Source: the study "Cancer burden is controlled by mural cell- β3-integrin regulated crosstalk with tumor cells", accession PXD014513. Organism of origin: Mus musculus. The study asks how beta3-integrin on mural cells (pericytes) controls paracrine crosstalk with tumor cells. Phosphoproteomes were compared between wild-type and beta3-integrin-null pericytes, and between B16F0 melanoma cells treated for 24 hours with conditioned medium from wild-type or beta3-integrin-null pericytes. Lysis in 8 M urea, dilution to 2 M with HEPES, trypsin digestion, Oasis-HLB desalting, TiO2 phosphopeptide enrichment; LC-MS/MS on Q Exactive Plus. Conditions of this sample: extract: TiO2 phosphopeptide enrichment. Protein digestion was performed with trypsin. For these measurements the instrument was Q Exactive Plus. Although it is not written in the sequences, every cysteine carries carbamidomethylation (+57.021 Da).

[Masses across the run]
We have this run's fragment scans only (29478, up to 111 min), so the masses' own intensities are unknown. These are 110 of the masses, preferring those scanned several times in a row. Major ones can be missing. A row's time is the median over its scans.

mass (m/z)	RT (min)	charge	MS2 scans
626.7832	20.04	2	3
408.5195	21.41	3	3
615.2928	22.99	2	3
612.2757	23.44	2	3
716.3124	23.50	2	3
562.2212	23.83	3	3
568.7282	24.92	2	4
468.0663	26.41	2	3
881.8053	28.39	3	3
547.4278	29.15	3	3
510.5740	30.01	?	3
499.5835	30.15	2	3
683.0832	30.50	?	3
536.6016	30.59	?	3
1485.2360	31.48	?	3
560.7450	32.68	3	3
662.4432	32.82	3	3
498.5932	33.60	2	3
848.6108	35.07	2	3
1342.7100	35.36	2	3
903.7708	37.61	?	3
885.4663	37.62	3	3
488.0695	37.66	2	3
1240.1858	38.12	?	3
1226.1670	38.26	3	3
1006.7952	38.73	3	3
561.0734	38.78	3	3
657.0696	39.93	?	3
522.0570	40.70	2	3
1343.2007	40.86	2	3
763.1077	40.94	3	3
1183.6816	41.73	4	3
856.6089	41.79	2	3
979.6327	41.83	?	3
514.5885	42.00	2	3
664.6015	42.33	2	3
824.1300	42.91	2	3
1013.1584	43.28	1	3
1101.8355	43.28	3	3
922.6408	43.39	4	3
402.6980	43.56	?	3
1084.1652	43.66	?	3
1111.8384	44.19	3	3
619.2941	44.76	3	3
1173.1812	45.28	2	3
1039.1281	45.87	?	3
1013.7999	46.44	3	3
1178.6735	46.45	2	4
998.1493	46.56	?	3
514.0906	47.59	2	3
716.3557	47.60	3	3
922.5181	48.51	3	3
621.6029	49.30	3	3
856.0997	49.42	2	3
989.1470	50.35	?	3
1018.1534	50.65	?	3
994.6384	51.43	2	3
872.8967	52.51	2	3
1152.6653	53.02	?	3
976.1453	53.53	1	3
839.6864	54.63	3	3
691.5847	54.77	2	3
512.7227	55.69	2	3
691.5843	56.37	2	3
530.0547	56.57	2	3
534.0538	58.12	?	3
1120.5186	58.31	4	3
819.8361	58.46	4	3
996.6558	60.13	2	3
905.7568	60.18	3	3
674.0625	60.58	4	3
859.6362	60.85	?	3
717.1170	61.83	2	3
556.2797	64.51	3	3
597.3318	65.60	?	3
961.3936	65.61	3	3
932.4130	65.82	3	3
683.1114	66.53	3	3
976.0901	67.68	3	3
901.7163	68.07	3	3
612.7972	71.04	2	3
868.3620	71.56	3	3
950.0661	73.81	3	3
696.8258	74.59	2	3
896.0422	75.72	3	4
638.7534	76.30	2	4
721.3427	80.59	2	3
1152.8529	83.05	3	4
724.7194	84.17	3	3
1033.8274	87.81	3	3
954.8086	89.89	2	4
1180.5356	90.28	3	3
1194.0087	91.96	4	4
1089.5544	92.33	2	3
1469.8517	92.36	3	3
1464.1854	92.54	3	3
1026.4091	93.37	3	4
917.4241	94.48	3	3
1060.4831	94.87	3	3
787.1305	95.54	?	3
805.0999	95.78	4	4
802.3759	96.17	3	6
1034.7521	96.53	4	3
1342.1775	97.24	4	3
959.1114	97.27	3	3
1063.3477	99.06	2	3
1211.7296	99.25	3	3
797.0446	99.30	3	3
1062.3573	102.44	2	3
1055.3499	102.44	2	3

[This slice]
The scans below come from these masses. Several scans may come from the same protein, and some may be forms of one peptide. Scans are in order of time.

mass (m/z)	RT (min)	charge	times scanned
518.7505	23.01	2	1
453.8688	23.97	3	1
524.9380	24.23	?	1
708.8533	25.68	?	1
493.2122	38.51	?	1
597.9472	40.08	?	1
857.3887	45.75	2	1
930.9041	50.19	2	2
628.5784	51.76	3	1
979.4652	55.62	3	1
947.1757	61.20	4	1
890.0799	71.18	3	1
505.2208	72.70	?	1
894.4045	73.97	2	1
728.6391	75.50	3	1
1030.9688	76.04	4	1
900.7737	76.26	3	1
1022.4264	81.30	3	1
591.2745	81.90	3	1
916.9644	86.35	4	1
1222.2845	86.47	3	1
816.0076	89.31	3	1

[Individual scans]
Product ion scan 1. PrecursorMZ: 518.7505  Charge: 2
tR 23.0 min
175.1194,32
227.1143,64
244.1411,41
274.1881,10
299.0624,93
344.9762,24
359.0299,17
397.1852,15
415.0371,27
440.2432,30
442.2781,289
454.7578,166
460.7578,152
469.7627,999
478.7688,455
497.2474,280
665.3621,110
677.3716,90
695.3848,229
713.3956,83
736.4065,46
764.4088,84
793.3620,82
Peak labels: 469.7627 -> prec-H3PO4(2+); 442.2781 -> y4; 497.2474 -> b5-H3PO4; 695.3848 -> y7-H3PO4; 764.4088 -> b8-H3PO4; 793.3620 -> y7; 227.1143 -> b2-NH3; 244.1411 -> b2; 175.1194 -> y1; 397.1852 -> y7(2+); 274.1881 -> y2
Peptide call: SRPSS(+79.97)PAVR
Conf.: 90%
Other candidates: SRPS(+79.97)SPAVR (prob. 5%)
Positional isomers that this scan does not fully resolve.
Source protein: Zinc finger Ran-binding domain-containing protein 2 (Zranb2, Q9R020)

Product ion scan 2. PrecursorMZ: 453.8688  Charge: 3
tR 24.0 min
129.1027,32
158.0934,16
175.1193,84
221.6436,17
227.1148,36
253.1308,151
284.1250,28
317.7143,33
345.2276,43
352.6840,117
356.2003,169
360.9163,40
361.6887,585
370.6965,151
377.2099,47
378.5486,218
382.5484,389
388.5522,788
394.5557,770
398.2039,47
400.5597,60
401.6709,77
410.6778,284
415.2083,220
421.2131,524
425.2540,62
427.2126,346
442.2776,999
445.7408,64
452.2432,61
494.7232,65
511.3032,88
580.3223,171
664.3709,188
Peak labels: 442.2776 -> y4; 421.2131 -> prec-H3PO4(3+); 410.6778 -> b7-H3PO4(2+); 511.3032 -> y5-H3PO4; 175.1193 -> y1; 494.7232 -> b9-H3PO4(2+); 425.2540 -> y4-NH3; 345.2276 -> y3; 227.1148 -> b2-NH3; 284.1250 -> b4(2+); 221.6436 -> y4(2+); 158.0934 -> y1-NH3
Peptide call: SRS(+79.97)RPSS(+79.97)PAVR
Conf.: 65%
Other candidates: S(+79.97)RSRPSS(+79.97)PAVR (prob. 20%); SRSRPS(+79.97)S(+79.97)PAVR (prob. 5%)
Positional isomers that this scan does not fully resolve.
Source protein: Zinc finger Ran-binding domain-containing protein 2 (Zranb2, Q9R020)

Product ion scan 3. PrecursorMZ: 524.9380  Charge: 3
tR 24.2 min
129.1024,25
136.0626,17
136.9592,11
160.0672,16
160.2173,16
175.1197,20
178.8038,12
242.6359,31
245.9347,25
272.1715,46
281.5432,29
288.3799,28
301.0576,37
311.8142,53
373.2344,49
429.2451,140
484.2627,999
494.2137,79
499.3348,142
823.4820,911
Peak labels: 484.2627 -> b4; 823.4820 -> y8-H3PO4; 499.3348 -> y4; 242.6359 -> b4(2+); 175.1197 -> y1
Peptide call: RAQQPAPASS(+79.97)PVKR
Conf.: 70%
Other candidates: RAQQPAPAS(+79.97)SPVKR (prob. 15%)
Positional isomers that this scan does not fully resolve.
Source protein: Myocardin-related transcription factor A (Mrtfa, Q8K4J6)

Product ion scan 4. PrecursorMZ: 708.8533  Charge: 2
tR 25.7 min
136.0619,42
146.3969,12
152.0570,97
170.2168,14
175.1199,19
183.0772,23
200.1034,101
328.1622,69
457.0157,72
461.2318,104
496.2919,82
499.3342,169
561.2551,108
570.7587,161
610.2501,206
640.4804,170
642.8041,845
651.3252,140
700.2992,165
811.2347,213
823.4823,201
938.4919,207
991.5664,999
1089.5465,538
Peak labels: 991.5664 -> y10-H3PO4; 1089.5465 -> y10; 823.4823 -> y8-H3PO4; 499.3342 -> y4; 461.2318 -> y8(2+); 200.1034 -> b2; 496.2919 -> y10-H3PO4(2+); 328.1622 -> b3; 183.0772 -> b2-NH3; 175.1199 -> y1
Peptide call: AQQPAPASS(+79.97)PVKR
Conf.: 75%
Other candidates: AQQPAPAS(+79.97)SPVKR (prob. 15%)
Positional isomers that this scan does not fully resolve.
Source protein: Myocardin-related transcription factor A (Mrtfa, Q8K4J6)

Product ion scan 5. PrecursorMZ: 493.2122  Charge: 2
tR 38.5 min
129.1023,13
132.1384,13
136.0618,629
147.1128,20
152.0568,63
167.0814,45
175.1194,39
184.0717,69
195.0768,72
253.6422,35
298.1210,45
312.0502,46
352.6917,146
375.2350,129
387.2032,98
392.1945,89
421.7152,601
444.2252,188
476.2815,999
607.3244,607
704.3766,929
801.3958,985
Peak labels: 476.2815 -> y4; 704.3766 -> y6; 607.3244 -> y5; 444.2252 -> prec-H3PO4(2+); 352.6917 -> y6(2+); 375.2350 -> y3; 387.2032 -> y7-H3PO4(2+); 184.0717 -> b2-H3PO4; 175.1194 -> y1
Peptide call: NS(+79.97)PMTISR
Conf.: 99%
Source protein: Telomeric repeat-binding factor 2 (Terf2, O35144)

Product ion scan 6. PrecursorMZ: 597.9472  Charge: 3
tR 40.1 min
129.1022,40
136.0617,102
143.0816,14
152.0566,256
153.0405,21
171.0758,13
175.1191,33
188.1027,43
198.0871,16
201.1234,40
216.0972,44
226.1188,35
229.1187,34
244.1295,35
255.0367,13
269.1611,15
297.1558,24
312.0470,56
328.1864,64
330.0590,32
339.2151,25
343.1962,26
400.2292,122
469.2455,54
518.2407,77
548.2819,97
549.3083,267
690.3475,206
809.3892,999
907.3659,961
Peak labels: 809.3892 -> y7-H3PO4; 907.3659 -> y7; 690.3475 -> y12-H3PO4(2+); 400.2292 -> y3; 518.2407 -> y8(2+); 328.1864 -> VDI internal; 469.2455 -> y4-H3PO4; 216.0972 -> b2; 188.1027 -> a2; 201.1234 -> TV internal; 226.1188 -> PQ internal; 244.1295 -> DK internal; 229.1187 -> DI internal; 175.1191 -> y1; 343.1962 -> VDK internal; 297.1558 -> b3-H2O; 198.0871 -> b2-H2O
Peptide call: NTVDIVDKPENS(+79.97)PQR
Conf.: 99%
Source protein: PHD finger protein 3 (Phf3, B2RQG2)

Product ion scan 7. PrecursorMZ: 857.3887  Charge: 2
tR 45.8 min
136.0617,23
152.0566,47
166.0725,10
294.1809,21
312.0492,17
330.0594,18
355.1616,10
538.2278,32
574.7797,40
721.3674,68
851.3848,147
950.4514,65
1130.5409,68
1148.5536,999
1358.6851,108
Peak labels: 1148.5536 -> y11; 851.3848 -> y8; 1358.6851 -> y13; 721.3674 -> y14-H3PO4(2+); 1130.5409 -> y11-H2O; 950.4514 -> y9; 574.7797 -> y11(2+); 355.1616 -> b4-H3PO4
Peptide call: SST(+79.97)PLPTVSSSAENTR
Conf.: 75%
Other candidates: SS(+79.97)TPLPTVSSSAENTR (prob. 5%); S(+79.97)STPLPTVSSSAENTR (prob. 5%)
Positional isomers that this scan does not fully resolve.
Source protein: Lamina-associated polypeptide 2, isoforms alpha/zeta (Tmpo, Q61033)

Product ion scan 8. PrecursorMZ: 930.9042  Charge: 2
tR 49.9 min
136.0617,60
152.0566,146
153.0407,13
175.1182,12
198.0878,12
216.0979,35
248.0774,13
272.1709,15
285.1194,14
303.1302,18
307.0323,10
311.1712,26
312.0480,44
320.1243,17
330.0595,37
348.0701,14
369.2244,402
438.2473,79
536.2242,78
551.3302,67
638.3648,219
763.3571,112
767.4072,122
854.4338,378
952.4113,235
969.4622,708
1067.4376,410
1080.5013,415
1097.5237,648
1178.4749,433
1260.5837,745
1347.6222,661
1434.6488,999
Peak labels: 1434.6488 -> y13-H3PO4; 1260.5837 -> y11-H3PO4; 969.4622 -> y9-H3PO4; 1347.6222 -> y12-H3PO4; 1097.5237 -> y10-H3PO4; 1178.4749 -> y10-NH3; 1067.4376 -> y9; 369.2244 -> y3; 854.4338 -> y8-H3PO4; 952.4113 -> y8; 638.3648 -> y6-H3PO4; 767.4072 -> y7-H3PO4; 438.2473 -> y4-H3PO4; 536.2242 -> y4; 551.3302 -> y5-H3PO4; 216.0979 -> SQ internal; 311.1712 -> b3-H2O; 303.1302 -> SQS internal; 272.1709 -> y2; 285.1194 -> SQS-H2O internal; 175.1182 -> y1; 198.0878 -> SQ-H2O internal
Peptide call: LSQSSYQDSESLS(+79.97)PPR
Conf.: 99%
Source protein: Lamina-associated polypeptide 2, isoforms alpha/zeta (Tmpo, Q61033)

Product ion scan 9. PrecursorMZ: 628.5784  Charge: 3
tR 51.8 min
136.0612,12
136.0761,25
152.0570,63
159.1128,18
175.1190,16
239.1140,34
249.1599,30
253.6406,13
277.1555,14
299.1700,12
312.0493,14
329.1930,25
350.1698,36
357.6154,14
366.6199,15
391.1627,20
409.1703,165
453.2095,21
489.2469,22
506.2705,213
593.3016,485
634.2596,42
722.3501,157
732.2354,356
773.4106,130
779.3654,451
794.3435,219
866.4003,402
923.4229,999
Peak labels: 923.4229 -> y9; 593.3016 -> y5; 779.3654 -> y7; 866.4003 -> y8; 506.2705 -> y4; 722.3501 -> y6; 239.1140 -> b2; 489.2469 -> y4-NH3; 453.2095 -> y9-H2O(2+); 175.1190 -> y1; 253.6406 -> y4(2+)
Peptide call: THS(+79.97)TSS(+79.97)SIGSGESPFSR
Conf.: 20%
Other candidates: THS(+79.97)TS(+79.97)SSIGSGESPFSR (prob. 15%); THSTS(+79.97)S(+79.97)SIGSGESPFSR (prob. 10%); THS(+79.97)TSSS(+79.97)IGSGESPFSR (prob. 10%)
Positional isomers that this scan does not fully resolve.
Source protein: Protein NDRG3 (Ndrg3, Q9QYF9), if the peptide is right

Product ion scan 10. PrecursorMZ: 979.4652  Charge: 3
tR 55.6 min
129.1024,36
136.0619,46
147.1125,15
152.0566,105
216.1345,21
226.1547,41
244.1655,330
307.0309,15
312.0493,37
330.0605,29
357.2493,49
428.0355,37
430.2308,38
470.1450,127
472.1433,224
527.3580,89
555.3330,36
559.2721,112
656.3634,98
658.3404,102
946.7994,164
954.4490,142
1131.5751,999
Peak labels: 244.1655 -> y2; 946.7994 -> prec-H3PO4(3+); 954.4490 -> y18(2+); 559.2721 -> b5; 658.3404 -> b6; 527.3580 -> y5; 357.2493 -> y3; 226.1547 -> y2-H2O; 430.2308 -> b4; 129.1024 -> y1-H2O; 555.3330 -> y10(2+); 147.1125 -> y1
Peptide call: VSKDEVQNEGTAAESDS(+79.97)PLKEDGLLPK
Conf.: 55%
Other candidates: VSKDEVQNEGTAAES(+79.97)DSPLKEDGLLPK (prob. 25%); VSKDEVQNEGT(+79.97)AAESDSPLKEDGLLPK (prob. 10%)
Positional isomers that this scan does not fully resolve.
Source protein: Cell cycle and apoptosis regulator protein 2 (Ccar2, Q8VDP4)

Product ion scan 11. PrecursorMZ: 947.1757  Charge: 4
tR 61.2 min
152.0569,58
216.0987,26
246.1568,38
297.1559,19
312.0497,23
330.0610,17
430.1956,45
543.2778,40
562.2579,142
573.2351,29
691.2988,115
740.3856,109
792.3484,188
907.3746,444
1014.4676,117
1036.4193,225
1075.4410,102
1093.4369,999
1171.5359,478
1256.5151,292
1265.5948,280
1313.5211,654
Peak labels: 1093.4369 -> y10; 1313.5211 -> y12; 1171.5359 -> b20-H2O(2+); 907.3746 -> y8; 1256.5151 -> y11; 1265.5948 -> b22(2+); 1036.4193 -> y9; 792.3484 -> y7; 562.2579 -> y5; 691.2988 -> y6; 1075.4410 -> y10-H2O; 430.1956 -> b4; 543.2778 -> b5; 246.1568 -> y2; 216.0987 -> b2; 297.1559 -> b3-H2O
Peptide call: NTVDIVDKPENS(+79.97)PQRNELETLGYGEDTESNDAR
Conf.: 85%
Source protein: PHD finger protein 3 (Phf3, B2RQG2)

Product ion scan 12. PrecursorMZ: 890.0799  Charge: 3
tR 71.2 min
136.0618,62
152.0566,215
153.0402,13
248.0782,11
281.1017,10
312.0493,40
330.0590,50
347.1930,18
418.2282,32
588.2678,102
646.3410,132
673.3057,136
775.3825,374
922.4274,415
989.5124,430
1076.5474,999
Peak labels: 1076.5474 -> y10; 989.5124 -> y9; 922.4274 -> b9-H3PO4; 775.3825 -> y7; 646.3410 -> y6; 418.2282 -> y4; 347.1930 -> y3
Peptide call: VVSHDDSLS(+79.97)PSSSTLSTLELDAAEK
Conf.: 50%
Other candidates: VVSHDDS(+79.97)LSPSSSTLSTLELDAAEK (prob. 15%); VVS(+79.97)HDDSLSPSSSTLSTLELDAAEK (prob. 10%)
Positional isomers that this scan does not fully resolve.
Source protein: Myocardin-related transcription factor B (Mrtfb, P59759), if the peptide is right

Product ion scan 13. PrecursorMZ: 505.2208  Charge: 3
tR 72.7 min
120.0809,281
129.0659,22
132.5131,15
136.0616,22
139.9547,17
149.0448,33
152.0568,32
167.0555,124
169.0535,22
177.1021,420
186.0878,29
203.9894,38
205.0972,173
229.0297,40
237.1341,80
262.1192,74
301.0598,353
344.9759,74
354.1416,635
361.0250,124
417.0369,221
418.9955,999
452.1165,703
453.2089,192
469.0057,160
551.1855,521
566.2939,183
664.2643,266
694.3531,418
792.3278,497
Peak labels: 452.1165 -> y3; 354.1416 -> y3-H3PO4; 551.1855 -> y4; 792.3278 -> y7; 177.1021 -> a2; 694.3531 -> y7-H3PO4; 120.0809 -> F immonium; 664.2643 -> y5; 453.2089 -> y4-H3PO4; 566.2939 -> y5-H3PO4; 205.0972 -> b2; 237.1341 -> VH internal; 262.1192 -> b3; 186.0878 -> GQ internal; 129.0659 -> GA internal
Peptide call: GFGFGQGAGALVHS(+79.97)E
Conf.: 90%
Source protein: Cysteine and glycine-rich protein 1 (Csrp1, P97315)

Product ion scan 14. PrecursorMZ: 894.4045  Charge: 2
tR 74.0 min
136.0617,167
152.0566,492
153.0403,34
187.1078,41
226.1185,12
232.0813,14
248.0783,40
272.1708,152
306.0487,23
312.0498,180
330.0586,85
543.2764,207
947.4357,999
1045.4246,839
Peak labels: 947.4357 -> y9-H3PO4; 1045.4246 -> y9; 543.2764 -> b5; 272.1708 -> y2; 187.1078 -> a2
Peptide call: DVTNLTVGGFTPM(+15.99)S(+79.97)PR
Conf.: 45%
Other candidates: DVTNLTVGGFT(+79.97)PM(+15.99)SPR (prob. 15%)
Positional isomers that this scan does not fully resolve.
Source protein: Transcription elongation factor SPT5 (Supt5h, O55201), if the peptide is right

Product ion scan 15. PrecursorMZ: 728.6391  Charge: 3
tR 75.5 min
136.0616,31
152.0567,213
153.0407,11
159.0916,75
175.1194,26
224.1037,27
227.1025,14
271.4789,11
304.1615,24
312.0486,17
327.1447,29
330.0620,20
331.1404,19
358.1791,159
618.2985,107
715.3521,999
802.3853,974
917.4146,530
Peak labels: 715.3521 -> y5; 802.3853 -> y6; 917.4146 -> y7; 358.1791 -> y5(2+); 618.2985 -> y4; 159.0916 -> W immonium; 327.1447 -> b3-H2O; 175.1194 -> y1; 304.1615 -> y2; 331.1404 -> SWG internal
Peptide call: ASWGLQDS(+79.97)PGSTDSPWQER
Conf.: 75%
Other candidates: AS(+79.97)WGLQDSPGSTDSPWQER (prob. 10%); ASWGLQDSPGS(+79.97)TDSPWQER (prob. 5%)
Positional isomers that this scan does not fully resolve.
Source protein: Inner centromere protein (Incenp, Q9WU62)

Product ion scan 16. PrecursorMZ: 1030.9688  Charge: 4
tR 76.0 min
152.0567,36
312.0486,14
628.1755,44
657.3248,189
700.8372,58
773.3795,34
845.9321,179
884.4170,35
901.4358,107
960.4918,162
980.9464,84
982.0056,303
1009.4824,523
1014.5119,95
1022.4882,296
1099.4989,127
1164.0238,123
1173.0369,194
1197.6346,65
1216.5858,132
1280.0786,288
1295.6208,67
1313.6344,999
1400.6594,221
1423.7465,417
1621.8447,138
Peak labels: no assignments
Peptide call: not identified

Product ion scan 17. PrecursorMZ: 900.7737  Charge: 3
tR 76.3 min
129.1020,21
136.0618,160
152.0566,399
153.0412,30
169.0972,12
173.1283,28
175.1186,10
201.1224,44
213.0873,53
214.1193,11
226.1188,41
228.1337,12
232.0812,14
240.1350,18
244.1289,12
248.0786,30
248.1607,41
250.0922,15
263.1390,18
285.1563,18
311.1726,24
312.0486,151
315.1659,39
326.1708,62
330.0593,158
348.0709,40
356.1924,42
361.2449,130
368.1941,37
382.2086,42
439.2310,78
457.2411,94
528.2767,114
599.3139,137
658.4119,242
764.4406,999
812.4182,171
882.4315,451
Peak labels: 882.4315 -> y8; 658.4119 -> y6; 812.4182 -> b11; 599.3139 -> b8; 361.2449 -> y3; 528.2767 -> b7; 457.2411 -> b6; 439.2310 -> b6-H2O; 226.1188 -> b3-H2O; 248.1607 -> y2; 315.1659 -> b4; 368.1941 -> b5-H2O; 129.1020 -> y1-H2O; 285.1563 -> AAAA internal; 244.1289 -> b3; 214.1193 -> AAA internal
Peptide call: ATAAAAAAAAAASVASASSSSTAGS(+79.97)PTVLTK
Conf.: 85%
Source protein: Inner centromere protein (Incenp, Q9WU62)

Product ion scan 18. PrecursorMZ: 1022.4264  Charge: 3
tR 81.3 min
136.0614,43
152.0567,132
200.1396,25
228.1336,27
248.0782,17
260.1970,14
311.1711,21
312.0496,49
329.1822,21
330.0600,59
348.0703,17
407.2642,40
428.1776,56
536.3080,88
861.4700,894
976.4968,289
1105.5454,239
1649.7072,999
Peak labels: 1649.7072 -> y14-H3PO4; 861.4700 -> y7; 976.4968 -> y8; 1105.5454 -> y9; 536.3080 -> y4; 428.1776 -> DPSQ internal; 407.2642 -> y3; 228.1336 -> b2; 200.1396 -> a2; 311.1711 -> b3-H2O; 329.1822 -> b3; 260.1970 -> y2
Peptide call: NLTANDPSQDYVAS(+79.97)DCEEDPEVEFLK
Conf.: 70%
Other candidates: NLTANDPS(+79.97)QDYVASDCEEDPEVEFLK (prob. 10%); NLTANDPSQDY(+79.97)VASDCEEDPEVEFLK (prob. 5%)
Positional isomers that this scan does not fully resolve.
Source protein: Corepressor interacting with RBPJ 1 (Cir1, Q9DA19)

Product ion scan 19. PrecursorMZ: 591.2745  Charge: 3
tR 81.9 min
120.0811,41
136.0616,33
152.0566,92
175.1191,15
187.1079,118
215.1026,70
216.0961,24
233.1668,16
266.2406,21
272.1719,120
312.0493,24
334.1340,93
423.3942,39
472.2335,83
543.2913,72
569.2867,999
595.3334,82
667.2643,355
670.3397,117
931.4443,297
Peak labels: 569.2867 -> y5-H3PO4; 667.2643 -> y5; 931.4443 -> y9-H3PO4; 272.1719 -> y2; 187.1079 -> a2; 670.3397 -> y6-H3PO4; 334.1340 -> y5(2+); 472.2335 -> y4-H3PO4; 215.1026 -> b2; 120.0811 -> F immonium; 216.0961 -> TN internal; 175.1191 -> y1
Peptide call: DVTNLTVGGFTPMS(+79.97)PR
Conf.: 90%
Source protein: Transcription elongation factor SPT5 (Supt5h, O55201)

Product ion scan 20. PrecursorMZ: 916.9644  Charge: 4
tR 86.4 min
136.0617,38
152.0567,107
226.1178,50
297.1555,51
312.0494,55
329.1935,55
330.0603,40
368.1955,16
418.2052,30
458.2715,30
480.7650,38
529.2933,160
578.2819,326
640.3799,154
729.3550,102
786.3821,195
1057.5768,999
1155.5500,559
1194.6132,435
Peak labels: 1057.5768 -> y11-H3PO4; 1155.5500 -> y11; 1194.6132 -> b13; 578.2819 -> y11(2+); 786.3821 -> b9; 529.2933 -> y11-H3PO4(2+); 640.3799 -> y6; 729.3550 -> b8; 329.1935 -> y3; 297.1555 -> PQA internal; 226.1178 -> PQ internal; 480.7650 -> y10-H3PO4(2+); 368.1955 -> PQAA internal
Peptide call: SPPAAAAYGPPLTPQPSPLSELPQAAPPPGS(+79.97)PTLPGR
Conf.: 60%
Source protein: Myocardin-related transcription factor A (Mrtfa, Q8K4J6), if the peptide is right

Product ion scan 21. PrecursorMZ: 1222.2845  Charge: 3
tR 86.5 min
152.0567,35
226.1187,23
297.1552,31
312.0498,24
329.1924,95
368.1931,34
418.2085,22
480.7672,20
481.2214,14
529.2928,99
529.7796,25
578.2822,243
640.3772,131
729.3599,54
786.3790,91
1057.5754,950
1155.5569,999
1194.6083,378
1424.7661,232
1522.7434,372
Peak labels: 1155.5569 -> y11; 1057.5754 -> y11-H3PO4; 1194.6083 -> b13; 1522.7434 -> y15; 578.2822 -> y11(2+); 1424.7661 -> y15-H3PO4; 640.3772 -> y6; 529.2928 -> y11-H3PO4(2+); 329.1924 -> y3; 786.3790 -> b9; 729.3599 -> b8; 368.1931 -> PQAA internal; 297.1552 -> PQA internal; 226.1187 -> PQ internal; 480.7672 -> y10-H3PO4(2+)
Peptide call: SPPAAAAYGPPLTPQPSPLSELPQAAPPPGS(+79.97)PTLPGR
Conf.: 90%
Source protein: Myocardin-related transcription factor A (Mrtfa, Q8K4J6)

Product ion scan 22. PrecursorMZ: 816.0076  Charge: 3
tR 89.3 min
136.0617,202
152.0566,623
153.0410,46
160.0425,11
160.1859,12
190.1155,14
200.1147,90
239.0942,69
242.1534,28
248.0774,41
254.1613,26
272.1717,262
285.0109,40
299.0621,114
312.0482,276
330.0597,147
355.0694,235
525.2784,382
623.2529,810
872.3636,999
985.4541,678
Peak labels: no assignments
Peptide call: none found

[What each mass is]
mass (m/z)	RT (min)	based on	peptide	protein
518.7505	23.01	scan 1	SRPSS(+79.97)PAVR (site uncertain)	Zranb2
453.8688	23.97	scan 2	SRS(+79.97)RPSS(+79.97)PAVR (site uncertain)	Zranb2
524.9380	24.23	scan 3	RAQQPAPASS(+79.97)PVKR (site uncertain)	Mrtfa
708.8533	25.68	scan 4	AQQPAPASS(+79.97)PVKR (site uncertain)	Mrtfa
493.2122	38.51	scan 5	NS(+79.97)PMTISR	Terf2
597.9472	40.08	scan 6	NTVDIVDKPENS(+79.97)PQR	Phf3
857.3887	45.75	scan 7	SST(+79.97)PLPTVSSSAENTR (site uncertain)	Tmpo
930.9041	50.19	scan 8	LSQSSYQDSESLS(+79.97)PPR	Tmpo
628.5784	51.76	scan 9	THS(+79.97)TSS(+79.97)SIGSGESPFSR (only a guess)	Ndrg3, if the peptide is right
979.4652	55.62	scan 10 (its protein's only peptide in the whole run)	VSKDEVQNEGTAAESDS(+79.97)PLKEDGLLPK (site uncertain)	Ccar2 (rests on one peptide)
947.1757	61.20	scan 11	NTVDIVDKPENS(+79.97)PQRNELETLGYGEDTESNDAR	Phf3
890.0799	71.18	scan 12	VVSHDDSLS(+79.97)PSSSTLSTLELDAAEK (uncertain)	Mrtfb, if the peptide is right
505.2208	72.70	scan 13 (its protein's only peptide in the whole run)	GFGFGQGAGALVHS(+79.97)E	Csrp1 (rests on one peptide)
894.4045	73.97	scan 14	DVTNLTVGGFTPM(+15.99)S(+79.97)PR (only a guess)	Supt5h, if the peptide is right
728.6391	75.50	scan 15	ASWGLQDS(+79.97)PGSTDSPWQER (site uncertain)	Incenp
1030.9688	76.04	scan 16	unknown	-
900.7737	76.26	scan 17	ATAAAAAAAAAASVASASSSSTAGS(+79.97)PTVLTK	Incenp
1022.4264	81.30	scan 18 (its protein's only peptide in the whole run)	NLTANDPSQDYVAS(+79.97)DCEEDPEVEFLK (site uncertain)	Cir1 (rests on one peptide)
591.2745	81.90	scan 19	DVTNLTVGGFTPMS(+79.97)PR	Supt5h
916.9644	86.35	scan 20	SPPAAAAYGPPLTPQPSPLSELPQAAPPPGS(+79.97)PTLPGR (uncertain)	Mrtfa, if the peptide is right
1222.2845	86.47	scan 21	SPPAAAAYGPPLTPQPSPLSELPQAAPPPGS(+79.97)PTLPGR	Mrtfa
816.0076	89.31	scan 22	unknown	-

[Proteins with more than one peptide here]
- Scans 1 and 2: 2 peptides of Zinc finger Ran-binding domain-containing protein 2 (Zranb2, Q9R020). These scans cover residues 288-298 of its 330 residues.
- Scans 3, 4 and 21: 3 peptides of Myocardin-related transcription factor A (Mrtfa, Q8K4J6). These scans cover residues 597-610 and 810-846 of its 964 residues. Scan 20 may belong here too.
- Scans 6 and 11: 2 peptides of PHD finger protein 3 (Phf3, B2RQG2). These scans cover residues 366-398 of its 2025 residues.
- Scans 7 and 8: 2 peptides of Lamina-associated polypeptide 2, isoforms alpha/zeta (Tmpo, Q61033). These scans cover residues 157-172 and 410-425 of its 693 residues.
- Scans 15 and 17: 2 peptides of Inner centromere protein (Incenp, Q9WU62). These scans cover residues 123-153 and 238-256 of its 880 residues.